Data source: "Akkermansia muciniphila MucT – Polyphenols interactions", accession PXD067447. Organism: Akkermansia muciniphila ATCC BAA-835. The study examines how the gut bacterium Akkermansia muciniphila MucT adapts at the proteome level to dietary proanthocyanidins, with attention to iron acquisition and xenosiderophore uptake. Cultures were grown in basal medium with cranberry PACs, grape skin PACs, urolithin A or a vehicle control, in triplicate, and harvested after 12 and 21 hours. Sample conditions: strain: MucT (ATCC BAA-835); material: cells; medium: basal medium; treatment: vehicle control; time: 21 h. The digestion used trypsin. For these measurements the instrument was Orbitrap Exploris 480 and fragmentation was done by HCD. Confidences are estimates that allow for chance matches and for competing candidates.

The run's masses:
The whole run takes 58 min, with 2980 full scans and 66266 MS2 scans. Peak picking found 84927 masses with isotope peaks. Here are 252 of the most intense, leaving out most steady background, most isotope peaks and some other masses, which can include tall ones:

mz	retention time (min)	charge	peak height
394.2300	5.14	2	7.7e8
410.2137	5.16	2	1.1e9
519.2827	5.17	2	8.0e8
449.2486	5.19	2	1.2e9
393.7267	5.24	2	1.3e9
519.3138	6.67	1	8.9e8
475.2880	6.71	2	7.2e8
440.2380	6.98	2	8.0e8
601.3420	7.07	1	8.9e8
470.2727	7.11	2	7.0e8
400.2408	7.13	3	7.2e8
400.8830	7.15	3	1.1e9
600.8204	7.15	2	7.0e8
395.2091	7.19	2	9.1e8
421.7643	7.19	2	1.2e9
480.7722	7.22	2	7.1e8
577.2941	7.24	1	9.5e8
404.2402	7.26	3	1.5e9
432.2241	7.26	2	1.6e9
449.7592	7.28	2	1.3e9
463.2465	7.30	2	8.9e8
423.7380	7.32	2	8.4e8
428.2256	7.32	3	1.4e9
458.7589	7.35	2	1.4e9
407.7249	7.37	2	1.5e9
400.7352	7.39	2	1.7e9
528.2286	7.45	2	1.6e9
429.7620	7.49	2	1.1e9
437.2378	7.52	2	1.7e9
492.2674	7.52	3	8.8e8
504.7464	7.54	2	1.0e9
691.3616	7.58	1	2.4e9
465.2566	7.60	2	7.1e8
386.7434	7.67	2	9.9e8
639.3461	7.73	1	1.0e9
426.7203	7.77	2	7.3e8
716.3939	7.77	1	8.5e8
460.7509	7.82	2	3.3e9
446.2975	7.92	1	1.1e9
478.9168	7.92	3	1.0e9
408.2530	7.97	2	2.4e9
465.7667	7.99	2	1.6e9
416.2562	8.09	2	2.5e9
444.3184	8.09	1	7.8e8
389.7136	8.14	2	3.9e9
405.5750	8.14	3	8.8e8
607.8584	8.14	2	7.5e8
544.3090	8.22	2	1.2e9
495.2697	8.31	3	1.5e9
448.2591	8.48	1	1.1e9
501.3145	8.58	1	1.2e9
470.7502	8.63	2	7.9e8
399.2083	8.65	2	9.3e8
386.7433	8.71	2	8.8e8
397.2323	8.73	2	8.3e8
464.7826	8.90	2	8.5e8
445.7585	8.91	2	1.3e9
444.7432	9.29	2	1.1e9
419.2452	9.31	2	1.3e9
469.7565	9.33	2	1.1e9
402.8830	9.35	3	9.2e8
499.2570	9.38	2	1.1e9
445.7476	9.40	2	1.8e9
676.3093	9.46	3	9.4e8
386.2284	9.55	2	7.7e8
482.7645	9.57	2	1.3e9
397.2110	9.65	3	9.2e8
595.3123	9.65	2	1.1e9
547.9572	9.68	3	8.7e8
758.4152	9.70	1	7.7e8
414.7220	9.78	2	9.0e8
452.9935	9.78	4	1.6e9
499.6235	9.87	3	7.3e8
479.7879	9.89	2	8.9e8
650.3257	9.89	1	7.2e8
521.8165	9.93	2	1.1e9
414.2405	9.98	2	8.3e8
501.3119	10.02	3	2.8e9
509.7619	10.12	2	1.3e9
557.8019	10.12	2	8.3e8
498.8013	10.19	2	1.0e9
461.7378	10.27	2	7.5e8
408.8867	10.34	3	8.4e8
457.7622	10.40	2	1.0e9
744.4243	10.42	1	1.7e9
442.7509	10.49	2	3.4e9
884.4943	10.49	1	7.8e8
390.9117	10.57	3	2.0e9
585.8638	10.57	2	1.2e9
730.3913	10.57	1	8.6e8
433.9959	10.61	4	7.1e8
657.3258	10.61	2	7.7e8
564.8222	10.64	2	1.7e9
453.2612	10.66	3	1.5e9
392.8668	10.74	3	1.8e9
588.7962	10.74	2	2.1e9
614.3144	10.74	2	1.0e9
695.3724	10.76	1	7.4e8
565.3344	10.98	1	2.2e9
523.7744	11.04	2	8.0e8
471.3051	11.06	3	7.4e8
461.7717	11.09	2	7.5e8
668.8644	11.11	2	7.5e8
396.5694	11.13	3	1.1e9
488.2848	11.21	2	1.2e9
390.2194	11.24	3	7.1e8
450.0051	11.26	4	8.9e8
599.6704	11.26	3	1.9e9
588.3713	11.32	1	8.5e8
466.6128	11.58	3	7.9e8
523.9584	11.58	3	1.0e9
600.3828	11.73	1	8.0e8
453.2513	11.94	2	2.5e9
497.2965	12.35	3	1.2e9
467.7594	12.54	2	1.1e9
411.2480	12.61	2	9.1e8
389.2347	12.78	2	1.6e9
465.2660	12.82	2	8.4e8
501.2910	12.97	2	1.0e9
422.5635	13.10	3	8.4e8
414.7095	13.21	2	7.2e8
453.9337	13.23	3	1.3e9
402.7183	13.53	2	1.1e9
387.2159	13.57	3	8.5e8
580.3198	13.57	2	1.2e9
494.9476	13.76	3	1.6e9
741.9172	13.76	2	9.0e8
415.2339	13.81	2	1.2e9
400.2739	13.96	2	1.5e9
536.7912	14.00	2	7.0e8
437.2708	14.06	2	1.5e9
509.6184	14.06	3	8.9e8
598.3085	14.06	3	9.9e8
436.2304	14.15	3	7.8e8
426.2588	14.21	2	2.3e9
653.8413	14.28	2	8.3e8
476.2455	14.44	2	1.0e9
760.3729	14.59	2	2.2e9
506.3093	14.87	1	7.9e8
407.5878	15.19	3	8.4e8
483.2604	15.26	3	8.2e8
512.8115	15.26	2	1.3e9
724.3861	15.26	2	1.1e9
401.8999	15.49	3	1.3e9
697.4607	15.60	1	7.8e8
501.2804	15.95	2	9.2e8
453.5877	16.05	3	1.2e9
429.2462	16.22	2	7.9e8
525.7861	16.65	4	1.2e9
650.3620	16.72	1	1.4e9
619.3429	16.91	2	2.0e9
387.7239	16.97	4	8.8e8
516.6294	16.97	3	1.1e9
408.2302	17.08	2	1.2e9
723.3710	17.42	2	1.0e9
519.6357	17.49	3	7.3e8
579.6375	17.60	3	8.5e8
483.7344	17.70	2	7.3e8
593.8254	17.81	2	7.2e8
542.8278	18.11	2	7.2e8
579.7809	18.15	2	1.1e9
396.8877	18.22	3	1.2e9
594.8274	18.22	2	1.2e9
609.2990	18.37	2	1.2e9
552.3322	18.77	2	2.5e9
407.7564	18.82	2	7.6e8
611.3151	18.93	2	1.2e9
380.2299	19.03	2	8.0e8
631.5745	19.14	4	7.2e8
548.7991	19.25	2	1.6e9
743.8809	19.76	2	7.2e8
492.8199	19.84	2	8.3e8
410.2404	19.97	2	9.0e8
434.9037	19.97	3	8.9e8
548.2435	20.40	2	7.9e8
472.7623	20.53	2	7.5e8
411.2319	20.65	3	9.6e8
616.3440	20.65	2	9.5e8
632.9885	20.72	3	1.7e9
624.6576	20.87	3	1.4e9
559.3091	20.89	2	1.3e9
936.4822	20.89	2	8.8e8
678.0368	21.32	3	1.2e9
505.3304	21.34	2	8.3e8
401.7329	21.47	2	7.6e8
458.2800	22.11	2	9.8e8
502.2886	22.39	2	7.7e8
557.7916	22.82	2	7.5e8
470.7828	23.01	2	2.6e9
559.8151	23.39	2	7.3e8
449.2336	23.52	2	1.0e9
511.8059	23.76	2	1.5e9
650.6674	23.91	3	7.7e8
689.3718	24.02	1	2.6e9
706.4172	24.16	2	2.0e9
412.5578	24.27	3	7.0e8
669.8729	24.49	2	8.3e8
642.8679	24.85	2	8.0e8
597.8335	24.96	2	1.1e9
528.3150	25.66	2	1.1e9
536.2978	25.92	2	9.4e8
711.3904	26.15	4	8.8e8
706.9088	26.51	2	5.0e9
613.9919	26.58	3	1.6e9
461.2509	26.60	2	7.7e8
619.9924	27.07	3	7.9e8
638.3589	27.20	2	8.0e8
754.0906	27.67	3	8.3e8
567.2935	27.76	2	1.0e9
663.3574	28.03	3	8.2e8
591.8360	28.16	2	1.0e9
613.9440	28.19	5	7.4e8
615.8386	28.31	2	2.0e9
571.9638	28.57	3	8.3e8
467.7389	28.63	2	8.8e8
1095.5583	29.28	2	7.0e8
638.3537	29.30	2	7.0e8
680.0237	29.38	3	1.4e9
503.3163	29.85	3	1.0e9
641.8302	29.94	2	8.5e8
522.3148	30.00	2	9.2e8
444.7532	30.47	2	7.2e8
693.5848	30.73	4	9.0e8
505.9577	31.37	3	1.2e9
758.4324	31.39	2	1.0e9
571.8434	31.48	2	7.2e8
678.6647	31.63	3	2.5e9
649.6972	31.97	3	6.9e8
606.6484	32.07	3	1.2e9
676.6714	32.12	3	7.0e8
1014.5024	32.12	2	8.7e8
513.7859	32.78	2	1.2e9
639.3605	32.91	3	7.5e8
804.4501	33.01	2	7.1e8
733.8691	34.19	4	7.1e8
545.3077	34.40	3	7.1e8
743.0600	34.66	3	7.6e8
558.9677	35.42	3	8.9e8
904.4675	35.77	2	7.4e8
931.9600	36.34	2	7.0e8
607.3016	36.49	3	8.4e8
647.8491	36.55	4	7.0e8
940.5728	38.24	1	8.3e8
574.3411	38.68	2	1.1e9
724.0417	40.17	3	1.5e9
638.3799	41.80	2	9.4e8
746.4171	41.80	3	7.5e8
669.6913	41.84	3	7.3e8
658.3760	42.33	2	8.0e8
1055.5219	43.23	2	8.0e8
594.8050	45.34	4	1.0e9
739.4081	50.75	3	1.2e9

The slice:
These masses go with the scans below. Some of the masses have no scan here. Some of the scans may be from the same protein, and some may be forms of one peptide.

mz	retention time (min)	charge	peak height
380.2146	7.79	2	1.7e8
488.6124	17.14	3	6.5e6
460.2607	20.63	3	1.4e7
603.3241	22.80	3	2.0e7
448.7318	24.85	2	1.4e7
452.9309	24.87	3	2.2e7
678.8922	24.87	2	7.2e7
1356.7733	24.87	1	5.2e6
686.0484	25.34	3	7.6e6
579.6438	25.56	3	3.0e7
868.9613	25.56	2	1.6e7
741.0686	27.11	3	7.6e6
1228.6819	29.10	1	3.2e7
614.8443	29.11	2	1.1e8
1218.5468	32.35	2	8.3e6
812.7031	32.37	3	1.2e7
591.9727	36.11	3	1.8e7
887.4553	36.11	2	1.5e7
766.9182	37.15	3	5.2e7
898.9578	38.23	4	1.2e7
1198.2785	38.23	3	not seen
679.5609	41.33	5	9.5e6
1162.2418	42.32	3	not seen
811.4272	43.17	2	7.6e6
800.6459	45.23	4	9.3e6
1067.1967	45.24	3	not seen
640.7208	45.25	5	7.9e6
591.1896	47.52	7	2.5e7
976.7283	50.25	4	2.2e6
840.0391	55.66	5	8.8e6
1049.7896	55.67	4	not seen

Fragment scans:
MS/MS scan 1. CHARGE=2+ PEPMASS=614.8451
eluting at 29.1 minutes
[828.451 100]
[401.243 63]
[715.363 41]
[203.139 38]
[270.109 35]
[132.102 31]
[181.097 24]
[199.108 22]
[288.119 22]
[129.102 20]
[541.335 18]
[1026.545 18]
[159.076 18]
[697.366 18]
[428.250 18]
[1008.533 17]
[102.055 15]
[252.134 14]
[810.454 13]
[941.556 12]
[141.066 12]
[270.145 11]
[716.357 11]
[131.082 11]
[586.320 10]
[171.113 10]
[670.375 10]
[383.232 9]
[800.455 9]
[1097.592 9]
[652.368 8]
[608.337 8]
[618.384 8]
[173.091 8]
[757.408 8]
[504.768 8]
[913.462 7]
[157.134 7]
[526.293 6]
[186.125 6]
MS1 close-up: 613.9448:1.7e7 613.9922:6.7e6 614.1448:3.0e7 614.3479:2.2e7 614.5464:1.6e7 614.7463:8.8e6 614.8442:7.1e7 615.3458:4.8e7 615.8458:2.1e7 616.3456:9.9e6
Assignments:
132.102 → y(1)
203.139 → y(2)
401.243 → y(4)
159.076 → b(2)
288.119 → b(3)
586.320 → b(6)
715.363 → b(7)
828.451 → b(8)
1026.545 → b(10)
1097.592 → b(11)
383.232 → y(4)-H2O
141.066 → b(2)-H2O
270.109 → b(3)-H2O
1008.533 → b(10)-H2O
504.768 → b(10)-H2O(2+)
131.082 → a(2)
800.455 → a(8)
171.113 → internal LG
173.091 → internal TA
181.097 → internal PT-H2O
186.125 → internal GK
199.108 → internal PT
252.134 → internal PTA-H2O
270.145 → internal PTA
428.250 → internal ELGK
102.055 → imm E
Assignment: ASELGKEIPTAL
Confidence: 99%
From: Acetolactate synthase (Amuc_1650, B2UM25)

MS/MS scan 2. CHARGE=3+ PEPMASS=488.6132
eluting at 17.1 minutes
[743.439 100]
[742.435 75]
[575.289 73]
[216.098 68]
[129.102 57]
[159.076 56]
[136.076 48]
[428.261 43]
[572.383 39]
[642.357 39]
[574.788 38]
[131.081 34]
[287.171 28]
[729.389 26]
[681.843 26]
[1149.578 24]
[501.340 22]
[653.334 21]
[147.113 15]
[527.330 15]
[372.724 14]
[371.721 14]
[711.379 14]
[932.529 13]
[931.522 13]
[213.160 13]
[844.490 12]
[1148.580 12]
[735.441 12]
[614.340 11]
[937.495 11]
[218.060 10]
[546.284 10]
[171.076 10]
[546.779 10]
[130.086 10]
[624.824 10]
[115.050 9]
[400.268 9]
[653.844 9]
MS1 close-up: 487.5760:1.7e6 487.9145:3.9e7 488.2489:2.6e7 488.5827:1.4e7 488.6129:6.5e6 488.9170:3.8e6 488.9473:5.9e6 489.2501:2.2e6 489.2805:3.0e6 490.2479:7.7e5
Assignments: -
Assignment: unidentified

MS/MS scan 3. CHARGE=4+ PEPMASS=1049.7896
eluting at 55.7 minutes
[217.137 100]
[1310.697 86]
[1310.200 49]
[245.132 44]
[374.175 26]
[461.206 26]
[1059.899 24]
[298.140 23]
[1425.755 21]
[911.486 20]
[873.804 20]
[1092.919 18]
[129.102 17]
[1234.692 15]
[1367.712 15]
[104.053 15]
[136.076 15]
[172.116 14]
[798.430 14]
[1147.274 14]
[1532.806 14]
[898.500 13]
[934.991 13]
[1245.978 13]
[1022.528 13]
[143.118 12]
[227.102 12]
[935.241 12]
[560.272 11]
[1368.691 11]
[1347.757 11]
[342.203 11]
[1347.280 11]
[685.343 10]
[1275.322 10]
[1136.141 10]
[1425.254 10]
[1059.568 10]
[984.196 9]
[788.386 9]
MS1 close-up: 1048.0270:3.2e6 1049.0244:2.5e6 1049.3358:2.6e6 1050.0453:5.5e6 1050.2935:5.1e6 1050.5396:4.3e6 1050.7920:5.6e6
Assignments:
1310.697 → y(11)
1367.712 → y(12)
911.486 → y(16)(2+)
1310.200 → y(23)(2+)
873.804 → y(23)(3+)
1425.254 → y(25)(2+)
1059.568 → y(28)(3+)
1245.978 → y(33)(3+)
245.132 → b(2)
374.175 → b(3)
461.206 → b(4)
217.137 → a(2)
227.102 → internal PE
298.140 → internal PEA
560.272 → internal PEAYV
685.343 → internal PHDVHV
104.053 → imm M
136.076 → imm Y
1059.899 → y(28)(3+) 13C
1425.755 → y(25)(2+) 13C
Assignment: MIESPEAYVLDVMVPHDVHVLPMILGGMSYKDVILER
Confidence: 90%
From: Acetolactate synthase (Amuc_1650, B2UM25)

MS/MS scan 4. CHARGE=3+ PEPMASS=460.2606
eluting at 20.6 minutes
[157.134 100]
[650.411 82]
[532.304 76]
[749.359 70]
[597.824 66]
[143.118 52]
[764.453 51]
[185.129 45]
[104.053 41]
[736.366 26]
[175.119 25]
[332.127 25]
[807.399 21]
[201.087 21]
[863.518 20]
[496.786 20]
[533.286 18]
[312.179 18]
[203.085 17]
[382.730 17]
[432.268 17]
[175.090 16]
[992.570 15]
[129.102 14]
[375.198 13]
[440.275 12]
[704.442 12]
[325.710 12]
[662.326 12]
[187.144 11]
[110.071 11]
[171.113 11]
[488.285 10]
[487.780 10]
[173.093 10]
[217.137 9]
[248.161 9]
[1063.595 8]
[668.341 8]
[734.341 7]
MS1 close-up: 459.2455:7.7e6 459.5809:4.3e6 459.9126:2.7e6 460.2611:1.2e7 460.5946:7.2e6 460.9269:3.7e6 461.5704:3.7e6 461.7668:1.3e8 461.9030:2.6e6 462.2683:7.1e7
Assignments:
175.119 → y(1)
312.179 → y(2)
440.275 → y(3)
650.411 → y(5)
325.710 → y(5)(2+)
764.453 → y(6)
382.730 → y(6)(2+)
863.518 → y(7)
432.268 → y(7)(2+)
992.570 → y(8)
496.786 → y(8)(2+)
1063.595 → y(9)
532.304 → y(9)(2+)
597.824 → y(10)(2+)
185.129 → b(2)
487.780 → y(8)-H2O(2+)
157.134 → a(2)
173.093 → internal AE-CO
175.090 → internal MA-CO
201.087 → internal AE
203.085 → internal MA
332.127 → internal MAE
104.053 → imm M
110.071 → imm H
488.285 → y(8)-H2O(2+) 13C
Assignment: ALMAEVNPLKHR
Confidence: 99%
From: Peptide chain release factor 2 (prfB, A0A2N8II65)

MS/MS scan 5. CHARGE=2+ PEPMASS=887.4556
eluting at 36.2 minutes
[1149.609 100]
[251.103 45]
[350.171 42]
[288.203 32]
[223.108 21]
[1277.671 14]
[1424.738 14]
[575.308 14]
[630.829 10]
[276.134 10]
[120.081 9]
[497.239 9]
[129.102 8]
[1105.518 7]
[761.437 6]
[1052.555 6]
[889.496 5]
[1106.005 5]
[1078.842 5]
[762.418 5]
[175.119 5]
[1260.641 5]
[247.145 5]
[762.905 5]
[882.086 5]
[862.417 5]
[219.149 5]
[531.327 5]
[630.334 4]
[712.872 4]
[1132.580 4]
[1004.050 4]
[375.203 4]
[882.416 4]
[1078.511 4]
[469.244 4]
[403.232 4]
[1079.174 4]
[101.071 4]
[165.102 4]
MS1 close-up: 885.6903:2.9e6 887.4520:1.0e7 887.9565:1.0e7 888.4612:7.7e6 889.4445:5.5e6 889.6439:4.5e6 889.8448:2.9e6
Assignments:
175.119 → y(1)
288.203 → y(2)
403.232 → y(3)
531.327 → y(4)
761.437 → y(6)
889.496 → y(7)
1052.555 → y(8)
1149.609 → y(9)
575.308 → y(9)(2+)
1277.671 → y(10)
1424.738 → y(11)
712.872 → y(11)(2+)
251.103 → b(2)
350.171 → b(3)
497.239 → b(4)
1132.580 → y(9)-NH3
1260.641 → y(10)-NH3
630.334 → y(10)-H2O(2+)
630.829 → y(10)-NH3(2+)
223.108 → a(2)
469.244 → a(4)
219.149 → internal VF-CO
247.145 → internal VF
276.134 → internal FQ
375.203 → internal VFQ
101.071 → imm Q
120.081 → imm F
Assignment: SYVFQPYQMVKDLR
Confidence: 99%
From: Peptide chain release factor 2 (prfB, A0A2N8II65)

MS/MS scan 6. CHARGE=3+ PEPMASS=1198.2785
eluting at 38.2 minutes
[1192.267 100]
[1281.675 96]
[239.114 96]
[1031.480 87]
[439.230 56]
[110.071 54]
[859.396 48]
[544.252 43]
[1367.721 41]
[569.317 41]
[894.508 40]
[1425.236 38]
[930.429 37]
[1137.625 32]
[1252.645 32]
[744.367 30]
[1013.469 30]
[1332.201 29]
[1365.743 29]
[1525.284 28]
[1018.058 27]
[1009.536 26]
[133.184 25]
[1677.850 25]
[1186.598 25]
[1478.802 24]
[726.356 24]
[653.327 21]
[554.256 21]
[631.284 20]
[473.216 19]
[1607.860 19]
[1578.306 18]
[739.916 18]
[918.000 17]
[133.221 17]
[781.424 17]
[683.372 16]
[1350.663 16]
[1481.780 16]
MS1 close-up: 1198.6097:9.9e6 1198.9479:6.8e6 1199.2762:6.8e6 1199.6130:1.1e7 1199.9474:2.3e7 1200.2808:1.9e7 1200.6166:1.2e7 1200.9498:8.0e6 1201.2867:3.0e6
Assignments:
439.230 → y(3)
554.256 → y(4)
653.327 → y(5)
781.424 → y(6)
894.508 → y(7)
1009.536 → y(8)
1137.625 → y(9)
569.317 → y(9)(2+)
1252.645 → y(10)
1365.743 → y(11)
683.372 → y(11)(2+)
739.916 → y(12)(2+)
1607.860 → y(13)
918.000 → y(15)(2+)
1018.058 → y(17)(2+)
1281.675 → y(22)(2+)
1332.201 → y(23)(2+)
1367.721 → y(24)(2+)
1425.236 → y(25)(2+)
1481.780 → y(26)(2+)
1525.284 → y(27)(2+)
1677.850 → y(30)(2+)
239.114 → b(2)
473.216 → b(4)
544.252 → b(5)
631.284 → b(6)
744.367 → b(7)
859.396 → b(8)
930.429 → b(9)
1031.480 → b(10)
726.356 → b(7)-H2O
1013.469 → b(10)-H2O
1192.267 → precursor-H2O(3+)
110.071 → imm H
Assignment: HTSFASLDATPEVSDSINIEILDKDLKVDTYR
Confidence: 99%
From: Peptide chain release factor 2 (prfB, A0A2N8II65)

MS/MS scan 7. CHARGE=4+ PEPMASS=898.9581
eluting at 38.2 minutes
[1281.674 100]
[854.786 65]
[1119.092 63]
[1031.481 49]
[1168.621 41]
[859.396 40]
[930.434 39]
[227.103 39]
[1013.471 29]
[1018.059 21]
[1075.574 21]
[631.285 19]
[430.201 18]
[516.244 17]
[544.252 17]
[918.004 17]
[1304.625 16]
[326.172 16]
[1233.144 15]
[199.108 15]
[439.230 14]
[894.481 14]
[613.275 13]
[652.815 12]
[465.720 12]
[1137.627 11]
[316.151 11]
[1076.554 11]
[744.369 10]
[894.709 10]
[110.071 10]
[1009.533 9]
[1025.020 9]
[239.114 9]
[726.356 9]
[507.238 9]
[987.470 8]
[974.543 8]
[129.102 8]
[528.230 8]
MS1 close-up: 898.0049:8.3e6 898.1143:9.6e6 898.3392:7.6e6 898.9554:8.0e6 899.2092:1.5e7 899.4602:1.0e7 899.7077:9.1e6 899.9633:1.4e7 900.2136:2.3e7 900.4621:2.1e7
Same neutral mass as scan 6, at another charge and at about the same time. Recurring here: that scan's b(9), b(10), y(3), y(8), y(9), y(15)(2+), y(17)(2+) and y(22)(2+).
Assignments:
439.230 → y(3)
1009.533 → y(8)
1137.627 → y(9)
918.004 → y(15)(2+)
974.543 → y(16)(2+)
1018.059 → y(17)(2+)
1075.574 → y(18)(2+)
1119.092 → y(19)(2+)
1168.621 → y(20)(2+)
1233.144 → y(21)(2+)
1281.674 → y(22)(2+)
854.786 → y(22)(3+)
239.114 → b(2)
544.252 → b(5)
631.285 → b(6)
744.369 → b(7)
859.396 → b(8)
430.201 → b(8)(2+)
930.434 → b(9)
465.720 → b(9)(2+)
1031.481 → b(10)
516.244 → b(10)(2+)
613.275 → b(6)-H2O
726.356 → b(7)-H2O
1013.471 → b(10)-H2O
507.238 → b(10)-H2O(2+)
199.108 → internal TP
227.103 → internal PE
316.151 → internal SLD
326.172 → internal PEV
528.230 → internal PEVSD
110.071 → imm H
Assignment: HTSFASLDATPEVSDSINIEILDKDLKVDTYR
Confidence: 99%
From: Peptide chain release factor 2 (prfB, A0A2N8II65)

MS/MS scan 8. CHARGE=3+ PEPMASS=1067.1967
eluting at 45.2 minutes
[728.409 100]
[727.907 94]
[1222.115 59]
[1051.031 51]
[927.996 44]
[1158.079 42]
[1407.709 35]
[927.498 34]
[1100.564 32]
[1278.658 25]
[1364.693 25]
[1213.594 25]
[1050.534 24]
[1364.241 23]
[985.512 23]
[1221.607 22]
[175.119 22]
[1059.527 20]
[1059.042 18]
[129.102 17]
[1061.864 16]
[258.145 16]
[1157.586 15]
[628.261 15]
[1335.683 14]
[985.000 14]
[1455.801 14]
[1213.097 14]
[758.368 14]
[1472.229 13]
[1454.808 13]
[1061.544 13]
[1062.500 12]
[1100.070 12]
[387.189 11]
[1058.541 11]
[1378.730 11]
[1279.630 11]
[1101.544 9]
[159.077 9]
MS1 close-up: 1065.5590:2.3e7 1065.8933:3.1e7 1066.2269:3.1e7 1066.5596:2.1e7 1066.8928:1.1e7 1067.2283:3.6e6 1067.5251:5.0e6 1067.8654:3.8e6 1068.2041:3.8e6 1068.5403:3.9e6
Assignments:
175.119 → y(1)
1454.808 → y(12)
727.907 → y(12)(2+)
927.498 → y(16)(2+)
985.000 → y(17)(2+)
1050.534 → y(18)(2+)
1100.070 → y(19)(2+)
1157.586 → y(20)(2+)
1221.607 → y(21)(2+)
159.077 → b(2)
258.145 → b(3)
387.189 → b(4)
758.368 → b(8)
1213.097 → y(21)-NH3(2+)
628.261 → b(7)-NH3
728.409 → y(12)(2+) 13C
927.996 → y(16)(2+) 13C
1051.031 → y(18)(2+) 13C
1213.594 → y(21)-NH3(2+) 13C
1222.115 → y(21)(2+) 13C
1455.801 → y(12) 13C
Assignment: TGVESGNIQDVMDGNLDPFIEAMLRGHKR
Confidence: 90%
From: Peptide chain release factor 2 (prfB, A0A2N8II65)

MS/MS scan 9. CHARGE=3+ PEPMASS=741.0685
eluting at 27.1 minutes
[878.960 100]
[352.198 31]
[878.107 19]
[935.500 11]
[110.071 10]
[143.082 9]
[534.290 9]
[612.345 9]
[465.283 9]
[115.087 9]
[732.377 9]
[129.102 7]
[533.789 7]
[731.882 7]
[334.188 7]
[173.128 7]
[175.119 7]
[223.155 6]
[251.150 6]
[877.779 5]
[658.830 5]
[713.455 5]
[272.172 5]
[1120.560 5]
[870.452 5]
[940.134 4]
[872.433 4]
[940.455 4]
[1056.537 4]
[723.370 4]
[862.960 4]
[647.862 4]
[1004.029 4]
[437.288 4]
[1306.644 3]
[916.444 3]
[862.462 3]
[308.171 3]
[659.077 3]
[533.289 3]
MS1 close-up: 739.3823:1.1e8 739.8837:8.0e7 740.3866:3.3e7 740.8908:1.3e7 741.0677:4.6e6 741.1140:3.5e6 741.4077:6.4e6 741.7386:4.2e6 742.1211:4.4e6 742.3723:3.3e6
Assignments:
175.119 → y(1)
878.960 → y(16)(2+)
935.500 → y(17)(2+)
1004.029 → y(18)(2+)
352.198 → b(3)
465.283 → b(4)
870.452 → y(16)-NH3(2+)
334.188 → b(3)-H2O
437.288 → a(4)
223.155 → internal HI-CO
251.150 → internal HI
110.071 → imm H
Assignment: ITHIPSGVIVACQNERSQLR
Confidence: 60%
Not ruled out: other - 40%
From: Peptide chain release factor 2 (prfB, A0A2N8II65), if the peptide is right

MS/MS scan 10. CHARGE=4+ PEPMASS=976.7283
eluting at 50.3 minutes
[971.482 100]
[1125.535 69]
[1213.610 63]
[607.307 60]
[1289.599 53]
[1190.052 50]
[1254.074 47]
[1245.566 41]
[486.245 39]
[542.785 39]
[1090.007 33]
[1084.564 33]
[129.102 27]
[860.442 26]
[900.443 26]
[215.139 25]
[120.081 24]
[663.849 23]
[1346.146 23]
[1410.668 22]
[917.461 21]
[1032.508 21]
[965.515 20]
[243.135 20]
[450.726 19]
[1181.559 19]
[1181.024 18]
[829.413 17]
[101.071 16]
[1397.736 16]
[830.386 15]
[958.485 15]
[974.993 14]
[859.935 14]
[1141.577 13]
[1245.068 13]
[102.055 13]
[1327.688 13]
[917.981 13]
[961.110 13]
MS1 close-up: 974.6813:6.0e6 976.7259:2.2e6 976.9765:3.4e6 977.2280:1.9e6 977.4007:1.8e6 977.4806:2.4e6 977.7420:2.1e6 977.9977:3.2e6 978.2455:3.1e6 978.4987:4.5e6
Assignments:
917.461 → y(15)(2+)
974.993 → y(16)(2+)
1032.508 → y(17)(2+)
1090.007 → y(18)(2+)
1125.535 → y(19)(2+)
1190.052 → y(20)(2+)
1254.074 → y(21)(2+)
1289.599 → y(22)(2+)
1346.146 → y(23)(2+)
1410.668 → y(24)(2+)
829.413 → b(7)
900.443 → b(8)
450.726 → b(8)(2+)
971.482 → b(9)
486.245 → b(9)(2+)
1084.564 → b(10)
542.785 → b(10)(2+)
1213.610 → b(11)
607.307 → b(11)(2+)
663.849 → b(12)(2+)
1397.736 → b(13)
129.102 → y(1)-H2O
1181.024 → y(20)-H2O(2+)
1245.068 → y(21)-H2O(2+)
1245.566 → y(21)-NH3(2+)
215.139 → internal LE-CO
243.135 → internal LE
101.071 → imm Q
102.055 → imm E
120.081 → imm F
Assignment: SRLEDIDAAIELAQEADDDDLGREAVEEFARWQK
Confidence: 90%
From: Peptide chain release factor 2 (prfB, A0A2N8II65)

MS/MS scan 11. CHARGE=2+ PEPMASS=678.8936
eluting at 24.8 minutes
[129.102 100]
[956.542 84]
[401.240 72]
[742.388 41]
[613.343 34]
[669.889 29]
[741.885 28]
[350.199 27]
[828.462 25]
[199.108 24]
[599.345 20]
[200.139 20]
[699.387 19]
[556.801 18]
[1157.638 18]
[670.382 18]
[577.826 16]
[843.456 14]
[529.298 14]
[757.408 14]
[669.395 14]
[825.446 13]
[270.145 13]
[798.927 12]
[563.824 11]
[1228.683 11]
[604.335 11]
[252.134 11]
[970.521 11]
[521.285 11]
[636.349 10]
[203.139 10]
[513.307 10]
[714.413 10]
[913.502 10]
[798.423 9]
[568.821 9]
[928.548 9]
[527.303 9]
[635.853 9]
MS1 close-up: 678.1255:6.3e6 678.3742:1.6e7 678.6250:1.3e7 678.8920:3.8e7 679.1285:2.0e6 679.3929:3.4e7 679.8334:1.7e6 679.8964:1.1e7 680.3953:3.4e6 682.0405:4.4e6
Compared with scan 1, this peptide measures about 128.10 Da heavier. Recurring here: that scan's y(2) and y(4). Shifted by that mass: that scan's b(6) to 714.413 (b(7) here), b(7) to 843.456 (b(8) here), b(8) to 956.542 (b(9) here).
Assignments:
203.139 → y(2)
401.240 → y(4)
1157.638 → y(11)
1228.683 → y(12)
200.139 → b(2)
529.298 → b(5)
714.413 → b(7)
843.456 → b(8)
956.542 → b(9)
527.303 → b(10)(2+)
577.826 → b(11)(2+)
613.343 → b(12)(2+)
270.145 → b(3)-NH3
825.446 → b(8)-H2O
568.821 → b(11)-H2O(2+)
604.335 → b(12)-H2O(2+)
928.548 → a(9)
669.889 → precursor-H2O(2+)
670.382 → precursor-NH3(2+)
199.108 → internal PT
Assignment: KASELGKEIPTAL
Confidence: 99%
From: Acetolactate synthase (Amuc_1650, B2UM25)

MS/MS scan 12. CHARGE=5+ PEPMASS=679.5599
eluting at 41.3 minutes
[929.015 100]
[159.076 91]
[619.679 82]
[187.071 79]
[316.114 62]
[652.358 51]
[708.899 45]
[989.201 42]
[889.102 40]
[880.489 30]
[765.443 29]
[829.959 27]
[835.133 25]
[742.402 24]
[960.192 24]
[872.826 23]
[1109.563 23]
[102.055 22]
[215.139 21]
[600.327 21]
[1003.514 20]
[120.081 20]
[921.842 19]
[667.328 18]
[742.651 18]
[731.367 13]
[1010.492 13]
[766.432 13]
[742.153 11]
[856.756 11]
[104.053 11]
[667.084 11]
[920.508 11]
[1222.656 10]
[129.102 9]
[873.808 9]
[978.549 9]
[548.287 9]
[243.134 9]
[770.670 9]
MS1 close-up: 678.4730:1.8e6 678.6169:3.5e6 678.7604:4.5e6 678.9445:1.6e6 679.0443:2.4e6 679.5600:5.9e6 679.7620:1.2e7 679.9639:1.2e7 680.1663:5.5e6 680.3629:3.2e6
Assignments: -
Assignment: no peptide assigned

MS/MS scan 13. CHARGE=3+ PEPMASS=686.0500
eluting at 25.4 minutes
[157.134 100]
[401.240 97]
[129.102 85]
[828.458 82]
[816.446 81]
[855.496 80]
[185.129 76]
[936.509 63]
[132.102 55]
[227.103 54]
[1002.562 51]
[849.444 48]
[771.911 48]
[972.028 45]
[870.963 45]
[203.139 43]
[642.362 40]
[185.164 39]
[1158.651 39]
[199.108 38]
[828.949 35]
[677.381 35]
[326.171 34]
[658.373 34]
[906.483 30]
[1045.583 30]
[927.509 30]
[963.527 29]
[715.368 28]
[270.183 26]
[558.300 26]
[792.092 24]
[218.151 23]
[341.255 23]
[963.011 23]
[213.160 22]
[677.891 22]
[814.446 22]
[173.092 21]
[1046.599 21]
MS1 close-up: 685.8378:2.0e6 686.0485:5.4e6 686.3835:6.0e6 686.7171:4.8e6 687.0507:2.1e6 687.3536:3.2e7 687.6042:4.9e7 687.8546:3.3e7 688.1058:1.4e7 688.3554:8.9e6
Relative to scan 11, the neutral mass is about 699.36 Da heavier. The peaks in common include scan 11's y(2) and y(4). Moved by the same mass, divided by the ion's charge: that scan's b(11)(2+) to 927.509 (b(19)(2+) here).
Assignments:
132.102 → y(1)
203.139 → y(2)
401.240 → y(4)
936.509 → y(19)(2+)
972.028 → y(20)(2+)
185.129 → b(2)
828.458 → b(9)
771.911 → b(16)(2+)
927.509 → b(19)(2+)
157.134 → a(2)
Assignment: IAGDGSAKKASELGKEIPTAL
Confidence: 90%
From: Acetolactate synthase (Amuc_1650, B2UM25)
Likely also present: LVGVFPEGPSKLK, 2+, precursor 685.91. Ions: b(2) 213.160, b(3) 270.183, y(8) 855.496, y(9) 1002.562, y(11) 1158.651

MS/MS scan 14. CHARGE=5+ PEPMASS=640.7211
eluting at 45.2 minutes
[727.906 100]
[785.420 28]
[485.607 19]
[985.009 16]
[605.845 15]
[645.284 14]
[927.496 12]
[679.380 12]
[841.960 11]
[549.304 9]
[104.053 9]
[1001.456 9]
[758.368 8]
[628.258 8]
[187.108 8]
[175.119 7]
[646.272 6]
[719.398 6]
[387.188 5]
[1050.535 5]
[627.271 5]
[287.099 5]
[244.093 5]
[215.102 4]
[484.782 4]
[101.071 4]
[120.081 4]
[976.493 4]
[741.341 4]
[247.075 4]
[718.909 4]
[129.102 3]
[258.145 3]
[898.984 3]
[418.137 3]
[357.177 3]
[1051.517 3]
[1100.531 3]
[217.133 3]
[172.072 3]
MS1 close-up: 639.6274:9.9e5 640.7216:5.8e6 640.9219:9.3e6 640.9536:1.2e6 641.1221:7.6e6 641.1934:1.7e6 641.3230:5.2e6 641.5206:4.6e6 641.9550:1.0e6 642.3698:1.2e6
Same neutral mass as scan 8, at another charge and at about the same time. Shared peaks include scan 8's b(3), b(4), b(8), y(1), y(12)(2+), y(16)(2+), y(17)(2+) and y(18)(2+).
Assignments:
175.119 → y(1)
484.782 → y(8)(2+)
549.304 → y(9)(2+)
605.845 → y(10)(2+)
679.380 → y(11)(2+)
727.906 → y(12)(2+)
485.607 → y(12)(3+)
785.420 → y(13)(2+)
841.960 → y(14)(2+)
898.984 → y(15)(2+)
927.496 → y(16)(2+)
985.009 → y(17)(2+)
1050.535 → y(18)(2+)
258.145 → b(3)
387.188 → b(4)
645.284 → b(7)
758.368 → b(8)
1001.456 → b(10)
1100.531 → b(11)
719.398 → y(12)-NH3(2+)
976.493 → y(17)-NH3(2+)
627.271 → b(7)-H2O
628.258 → b(7)-NH3
741.341 → b(8)-NH3
172.072 → internal GN
187.108 → internal DV-CO
215.102 → internal DV
244.093 → internal QD
247.075 → internal MD
287.099 → internal DGN
357.177 → internal IQD
418.137 → internal MDGN
101.071 → imm Q
104.053 → imm M
120.081 → imm F
Assignment: TGVESGNIQDVMDGNLDPFIEAMLRGHKR
Confidence: 99%
From: Peptide chain release factor 2 (prfB, A0A2N8II65)

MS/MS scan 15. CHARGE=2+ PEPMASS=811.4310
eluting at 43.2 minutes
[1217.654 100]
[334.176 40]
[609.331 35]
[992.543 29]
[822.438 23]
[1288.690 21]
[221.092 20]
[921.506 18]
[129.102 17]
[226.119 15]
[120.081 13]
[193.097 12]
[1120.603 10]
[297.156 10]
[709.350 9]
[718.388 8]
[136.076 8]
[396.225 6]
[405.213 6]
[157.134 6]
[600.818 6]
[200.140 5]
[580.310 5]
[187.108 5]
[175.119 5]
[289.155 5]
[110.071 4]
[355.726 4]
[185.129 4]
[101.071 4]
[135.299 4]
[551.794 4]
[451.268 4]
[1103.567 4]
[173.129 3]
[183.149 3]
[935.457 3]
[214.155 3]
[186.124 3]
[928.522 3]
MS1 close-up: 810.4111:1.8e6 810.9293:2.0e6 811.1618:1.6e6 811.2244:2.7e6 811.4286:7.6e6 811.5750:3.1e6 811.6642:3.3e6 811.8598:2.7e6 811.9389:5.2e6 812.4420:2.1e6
Assignments:
175.119 → y(1)
451.268 → y(3)
580.310 → y(4)
709.350 → y(5)
822.438 → y(6)
921.506 → y(7)
992.543 → y(8)
1120.603 → y(9)
1217.654 → y(10)
609.331 → y(10)(2+)
1288.690 → y(11)
221.092 → b(2)
334.176 → b(3)
405.213 → b(4)
1103.567 → y(9)-NH3
551.794 → y(9)-H2O(2+)
600.818 → y(10)-NH3(2+)
193.097 → a(2)
157.134 → internal IA-CO
185.129 → internal IA
226.119 → internal PQ
297.156 → internal APQ
396.225 → internal PQAV
101.071 → imm Q
136.076 → imm Y
Assignment: GYIAPQAVIEELYR
Confidence: 99%
From: Acetolactate synthase (Amuc_1650, B2UM25)

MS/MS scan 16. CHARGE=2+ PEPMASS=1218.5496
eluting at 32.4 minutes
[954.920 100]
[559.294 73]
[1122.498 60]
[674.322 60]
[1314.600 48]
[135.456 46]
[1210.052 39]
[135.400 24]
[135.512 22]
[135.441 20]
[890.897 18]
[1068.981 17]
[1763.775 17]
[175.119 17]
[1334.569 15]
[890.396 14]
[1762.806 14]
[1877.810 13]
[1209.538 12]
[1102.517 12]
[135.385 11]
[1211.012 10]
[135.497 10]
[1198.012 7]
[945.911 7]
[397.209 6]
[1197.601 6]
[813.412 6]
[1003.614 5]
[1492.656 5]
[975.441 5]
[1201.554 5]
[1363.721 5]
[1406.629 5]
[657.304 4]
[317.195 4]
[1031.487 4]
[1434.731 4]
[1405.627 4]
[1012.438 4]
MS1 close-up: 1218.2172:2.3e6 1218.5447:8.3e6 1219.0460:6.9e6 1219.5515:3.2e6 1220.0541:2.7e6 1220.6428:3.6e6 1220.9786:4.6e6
Assignments:
175.119 → y(1)
317.195 → y(3)
559.294 → y(5)
674.322 → y(6)
975.441 → y(8)
1122.498 → y(9)
1334.569 → y(11)
1405.627 → y(12)
1492.656 → y(13)
890.396 → y(15)(2+)
954.920 → y(16)(2+)
1012.438 → y(17)(2+)
1068.981 → y(18)(2+)
657.304 → b(6)
813.412 → b(7)
1031.487 → b(9)
1102.517 → b(10)
1314.600 → b(12)
1762.806 → b(15)
1877.810 → b(16)
945.911 → y(16)-H2O(2+)
1209.538 → precursor-H2O(2+)
1210.052 → precursor-NH3(2+)
890.897 → y(15)(2+) 13C
1406.629 → y(12) 13C
Assignment: VAELDERMSAPDFWDDQNAAR
Confidence: 99%
From: Peptide chain release factor 2 (prfB, A0A2N8II65)

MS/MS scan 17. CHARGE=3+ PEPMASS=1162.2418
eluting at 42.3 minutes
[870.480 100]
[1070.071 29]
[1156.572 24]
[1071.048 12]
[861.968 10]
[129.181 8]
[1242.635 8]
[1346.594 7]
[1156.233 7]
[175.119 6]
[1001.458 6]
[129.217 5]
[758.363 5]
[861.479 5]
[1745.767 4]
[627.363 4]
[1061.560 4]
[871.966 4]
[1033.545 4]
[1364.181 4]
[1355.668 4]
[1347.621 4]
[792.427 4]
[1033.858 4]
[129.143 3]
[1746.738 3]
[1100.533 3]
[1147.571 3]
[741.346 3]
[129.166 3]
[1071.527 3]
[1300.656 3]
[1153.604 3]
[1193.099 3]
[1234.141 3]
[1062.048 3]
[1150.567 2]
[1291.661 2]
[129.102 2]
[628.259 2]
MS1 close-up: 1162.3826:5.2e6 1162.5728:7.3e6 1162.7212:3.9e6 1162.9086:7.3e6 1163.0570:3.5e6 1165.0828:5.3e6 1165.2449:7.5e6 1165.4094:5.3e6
Relative to scan 14, this peptide measures about 285.13 Da heavier. Shared peaks include scan 14's b(8), b(10), b(11) and y(1). Moved by the same mass, divided by the ion's charge: that scan's y(8)(2+) to 627.363 (y(10)(2+) here), y(12)(2+) to 870.480 (y(14)(2+) here), y(16)(2+) to 1070.071 (y(18)(2+) here), y(18)(2+) to 1193.099 (y(20)(2+) here).
Assignments:
175.119 → y(1)
627.363 → y(10)(2+)
870.480 → y(14)(2+)
1070.071 → y(18)(2+)
1193.099 → y(20)(2+)
1242.635 → y(21)(2+)
1364.181 → y(23)(2+)
758.363 → b(8)
1001.458 → b(10)
1100.533 → b(11)
1346.594 → b(13)
1745.767 → b(17)
861.479 → y(14)-H2O(2+)
861.968 → y(14)-NH3(2+)
1061.560 → y(18)-NH3(2+)
1234.141 → y(21)-NH3(2+)
1355.668 → y(23)-NH3(2+)
628.259 → b(7)-NH3
741.346 → b(8)-NH3
1156.233 → precursor-H2O(3+)
1156.572 → precursor-NH3(3+)
Assignment: TGVESGNIQDVMDGNLDPFIEAMLRGHKRER
Confidence: 60%
Not ruled out: other - 40%
From: Peptide chain release factor 2 (prfB, A0A2N8II65), if the peptide is right

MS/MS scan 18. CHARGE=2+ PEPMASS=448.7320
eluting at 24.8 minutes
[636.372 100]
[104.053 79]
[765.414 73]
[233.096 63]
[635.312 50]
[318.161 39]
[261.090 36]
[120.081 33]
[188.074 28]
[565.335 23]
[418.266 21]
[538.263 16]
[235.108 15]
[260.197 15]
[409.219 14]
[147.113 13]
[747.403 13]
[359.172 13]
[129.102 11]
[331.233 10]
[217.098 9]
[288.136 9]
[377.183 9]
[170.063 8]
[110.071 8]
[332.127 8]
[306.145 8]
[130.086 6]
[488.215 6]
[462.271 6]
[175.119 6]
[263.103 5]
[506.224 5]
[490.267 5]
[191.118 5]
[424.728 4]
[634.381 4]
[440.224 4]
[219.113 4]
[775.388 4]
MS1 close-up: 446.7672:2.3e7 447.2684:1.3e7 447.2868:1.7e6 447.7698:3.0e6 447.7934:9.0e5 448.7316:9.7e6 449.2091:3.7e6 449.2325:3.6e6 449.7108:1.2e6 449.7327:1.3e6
Assignments:
147.113 → y(1)
260.197 → y(2)
331.233 → y(3)
418.266 → y(4)
565.335 → y(5)
636.372 → y(6)
765.414 → y(7)
261.090 → b(2)
332.127 → b(3)
129.102 → y(1)-H2O
130.086 → y(1)-NH3
747.403 → y(7)-H2O
233.096 → a(2)
191.118 → internal AF-CO
217.098 → internal FS-H2O
219.113 → internal AF
235.108 → internal FS
288.136 → internal AFS-H2O
306.145 → internal AFS
377.183 → internal AFSA
104.053 → imm M
120.081 → imm F
Assignment: MEAFSALK
Confidence: 99%
From: Peptide chain release factor 2 (prfB, A0A2N8II65)

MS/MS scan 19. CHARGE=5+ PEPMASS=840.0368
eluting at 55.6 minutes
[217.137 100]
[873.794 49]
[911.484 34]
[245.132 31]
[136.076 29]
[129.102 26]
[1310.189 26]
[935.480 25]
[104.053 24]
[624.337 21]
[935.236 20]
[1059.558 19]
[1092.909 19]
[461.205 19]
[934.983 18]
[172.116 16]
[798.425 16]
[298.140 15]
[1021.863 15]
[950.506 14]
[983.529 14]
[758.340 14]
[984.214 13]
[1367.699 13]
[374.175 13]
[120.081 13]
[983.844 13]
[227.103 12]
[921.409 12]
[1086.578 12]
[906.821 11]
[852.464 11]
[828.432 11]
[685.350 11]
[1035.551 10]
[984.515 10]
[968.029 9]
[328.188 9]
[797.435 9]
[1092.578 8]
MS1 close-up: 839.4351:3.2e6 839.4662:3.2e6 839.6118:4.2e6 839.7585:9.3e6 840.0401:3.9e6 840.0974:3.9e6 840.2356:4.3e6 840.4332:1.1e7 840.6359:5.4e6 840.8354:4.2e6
The same neutral mass as scan 3, in a different charge state and at about the same time. The peaks in common include that scan's b(2), b(3), b(4), y(12), y(16)(2+), y(23)(2+), y(23)(3+) and y(28)(3+).
Assignments:
1367.699 → y(12)
797.435 → y(14)(2+)
911.484 → y(16)(2+)
968.029 → y(17)(2+)
1310.189 → y(23)(2+)
873.794 → y(23)(3+)
906.821 → y(24)(3+)
950.506 → y(25)(3+)
983.529 → y(26)(3+)
1021.863 → y(27)(3+)
1059.558 → y(28)(3+)
1092.578 → y(29)(3+)
245.132 → b(2)
374.175 → b(3)
461.205 → b(4)
758.340 → b(7)
921.409 → b(8)
217.137 → a(2)
227.103 → internal PE
298.140 → internal PEA
328.188 → internal VLD
104.053 → imm M
136.076 → imm Y
1092.909 → y(29)(3+) 13C
Assignment: MIESPEAYVLDVMVPHDVHVLPMILGGMSYKDVILER
Confidence: 90%
From: Acetolactate synthase (Amuc_1650, B2UM25)

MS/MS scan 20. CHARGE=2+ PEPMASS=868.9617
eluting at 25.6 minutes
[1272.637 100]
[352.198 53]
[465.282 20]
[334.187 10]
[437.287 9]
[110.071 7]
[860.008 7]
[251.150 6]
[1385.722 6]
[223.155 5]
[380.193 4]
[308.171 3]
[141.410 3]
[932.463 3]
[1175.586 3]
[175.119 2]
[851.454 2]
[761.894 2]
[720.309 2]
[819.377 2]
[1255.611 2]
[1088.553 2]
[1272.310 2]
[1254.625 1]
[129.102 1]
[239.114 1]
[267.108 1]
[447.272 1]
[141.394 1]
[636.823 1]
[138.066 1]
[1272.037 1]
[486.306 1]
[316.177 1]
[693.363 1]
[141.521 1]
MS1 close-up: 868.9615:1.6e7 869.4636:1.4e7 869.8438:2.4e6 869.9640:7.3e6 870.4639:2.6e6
Assignments:
175.119 → y(1)
720.309 → y(6)
819.377 → y(7)
932.463 → y(8)
1088.553 → y(10)
1175.586 → y(11)
1272.637 → y(12)
636.823 → y(12)(2+)
1385.722 → y(13)
693.363 → y(13)(2+)
761.894 → y(14)(2+)
352.198 → b(3)
465.282 → b(4)
1254.625 → y(12)-H2O
1255.611 → y(12)-NH3
334.187 → b(3)-H2O
447.272 → b(4)-H2O
437.287 → a(4)
223.155 → internal HI-CO
239.114 → internal TH
251.150 → internal HI
110.071 → imm H
Assignment: ITHIPSGVIVACQNER
Confidence: 99%
From: Peptide chain release factor 2 (prfB, A0A2N8II65)

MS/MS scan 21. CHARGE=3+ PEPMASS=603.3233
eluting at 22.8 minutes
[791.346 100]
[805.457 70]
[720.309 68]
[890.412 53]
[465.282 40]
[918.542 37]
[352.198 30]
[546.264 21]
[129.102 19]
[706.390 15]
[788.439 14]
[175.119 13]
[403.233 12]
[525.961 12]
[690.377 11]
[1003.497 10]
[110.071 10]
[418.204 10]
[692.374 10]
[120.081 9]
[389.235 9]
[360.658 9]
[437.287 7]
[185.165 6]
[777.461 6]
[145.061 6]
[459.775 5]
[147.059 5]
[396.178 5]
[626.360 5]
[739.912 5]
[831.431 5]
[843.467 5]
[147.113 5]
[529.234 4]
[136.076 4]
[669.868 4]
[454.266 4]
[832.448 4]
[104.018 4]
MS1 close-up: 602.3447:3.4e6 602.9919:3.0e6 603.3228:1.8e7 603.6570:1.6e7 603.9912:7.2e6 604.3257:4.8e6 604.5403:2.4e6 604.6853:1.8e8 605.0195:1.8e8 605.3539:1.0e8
Against scan 20, this peptide measures about 71.04 Da heavier. The peaks in common include scan 20's b(3), b(4) and y(1). Shifted by that mass: that scan's y(6) to 791.346, y(7) to 890.412, y(8) to 1003.497.
Assignments:
175.119 → y(1)
418.204 → y(3)
546.264 → y(4)
720.309 → y(5)
360.658 → y(5)(2+)
791.346 → y(6)
396.178 → y(6)(2+)
890.412 → y(7)
1003.497 → y(8)
352.198 → b(3)
465.282 → b(4)
706.390 → b(7)
805.457 → b(8)
403.233 → b(8)(2+)
918.542 → b(9)
459.775 → b(9)(2+)
529.234 → y(4)-NH3
437.287 → a(4)
777.461 → a(8)
145.061 → internal SG
454.266 → internal PSGVI
110.071 → imm H
Assignment: ITHIPSGVIVAC(pam)QNER
Confidence: 90%
From: Peptide chain release factor 2 (prfB, A0A2N8II65)

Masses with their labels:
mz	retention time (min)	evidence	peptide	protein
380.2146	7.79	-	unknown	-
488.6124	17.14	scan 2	unknown	-
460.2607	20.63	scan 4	ALMAEVNPLKHR	prfB
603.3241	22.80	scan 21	ITHIPSGVIVAC(pam)QNER	prfB
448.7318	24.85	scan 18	MEAFSALK	prfB
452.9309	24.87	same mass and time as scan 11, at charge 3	KASELGKEIPTAL	Acetolactate synthase (B2UM25)
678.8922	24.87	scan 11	KASELGKEIPTAL	Acetolactate synthase (B2UM25)
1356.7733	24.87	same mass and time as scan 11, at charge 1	KASELGKEIPTAL	Acetolactate synthase (B2UM25)
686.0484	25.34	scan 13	IAGDGSAKKASELGKEIPTAL	Acetolactate synthase (B2UM25)
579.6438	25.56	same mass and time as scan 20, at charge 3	ITHIPSGVIVACQNER	prfB
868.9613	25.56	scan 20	ITHIPSGVIVACQNER	prfB
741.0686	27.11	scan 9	ITHIPSGVIVACQNERSQLR (uncertain)	prfB, if the peptide is right
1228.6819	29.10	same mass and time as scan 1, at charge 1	ASELGKEIPTAL	Acetolactate synthase (B2UM25)
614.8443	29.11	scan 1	ASELGKEIPTAL	Acetolactate synthase (B2UM25)
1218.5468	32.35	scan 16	VAELDERMSAPDFWDDQNAAR	prfB
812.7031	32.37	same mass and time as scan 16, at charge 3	VAELDERMSAPDFWDDQNAAR	prfB
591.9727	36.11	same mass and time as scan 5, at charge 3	SYVFQPYQMVKDLR	prfB
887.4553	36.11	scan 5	SYVFQPYQMVKDLR	prfB
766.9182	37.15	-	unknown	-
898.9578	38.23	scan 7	HTSFASLDATPEVSDSINIEILDKDLKVDTYR	prfB
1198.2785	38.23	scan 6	HTSFASLDATPEVSDSINIEILDKDLKVDTYR	prfB
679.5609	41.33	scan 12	unknown	-
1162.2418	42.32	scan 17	TGVESGNIQDVMDGNLDPFIEAMLRGHKRER (uncertain)	prfB, if the peptide is right
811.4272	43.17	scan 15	GYIAPQAVIEELYR	Acetolactate synthase (B2UM25)
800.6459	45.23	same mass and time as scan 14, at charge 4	TGVESGNIQDVMDGNLDPFIEAMLRGHKR	prfB
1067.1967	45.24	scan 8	TGVESGNIQDVMDGNLDPFIEAMLRGHKR	prfB
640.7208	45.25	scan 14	TGVESGNIQDVMDGNLDPFIEAMLRGHKR	prfB
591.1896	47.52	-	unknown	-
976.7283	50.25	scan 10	SRLEDIDAAIELAQEADDDDLGREAVEEFARWQK	prfB
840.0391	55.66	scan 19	MIESPEAYVLDVMVPHDVHVLPMILGGMSYKDVILER	Acetolactate synthase (B2UM25)
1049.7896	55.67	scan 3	MIESPEAYVLDVMVPHDVHVLPMILGGMSYKDVILER	Acetolactate synthase (B2UM25)

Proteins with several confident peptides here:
- Scans 1, 3, 11, 13, 15 and 19: 5 peptides of Acetolactate synthase (Amuc_1650, B2UM25). These scans cover residues 383-396 and 560-617 of its 617 residues.
- Scans 4, 5, 6, 7, 8, 10, 14, 16, 18, 20 and 21: 8 peptides of Peptide chain release factor 2 (prfB, A0A2N8II65). These scans cover residues 32-106, 212-243, 261-276 and 323-365 of its 367 residues. Scans 9 and 17 may belong here too.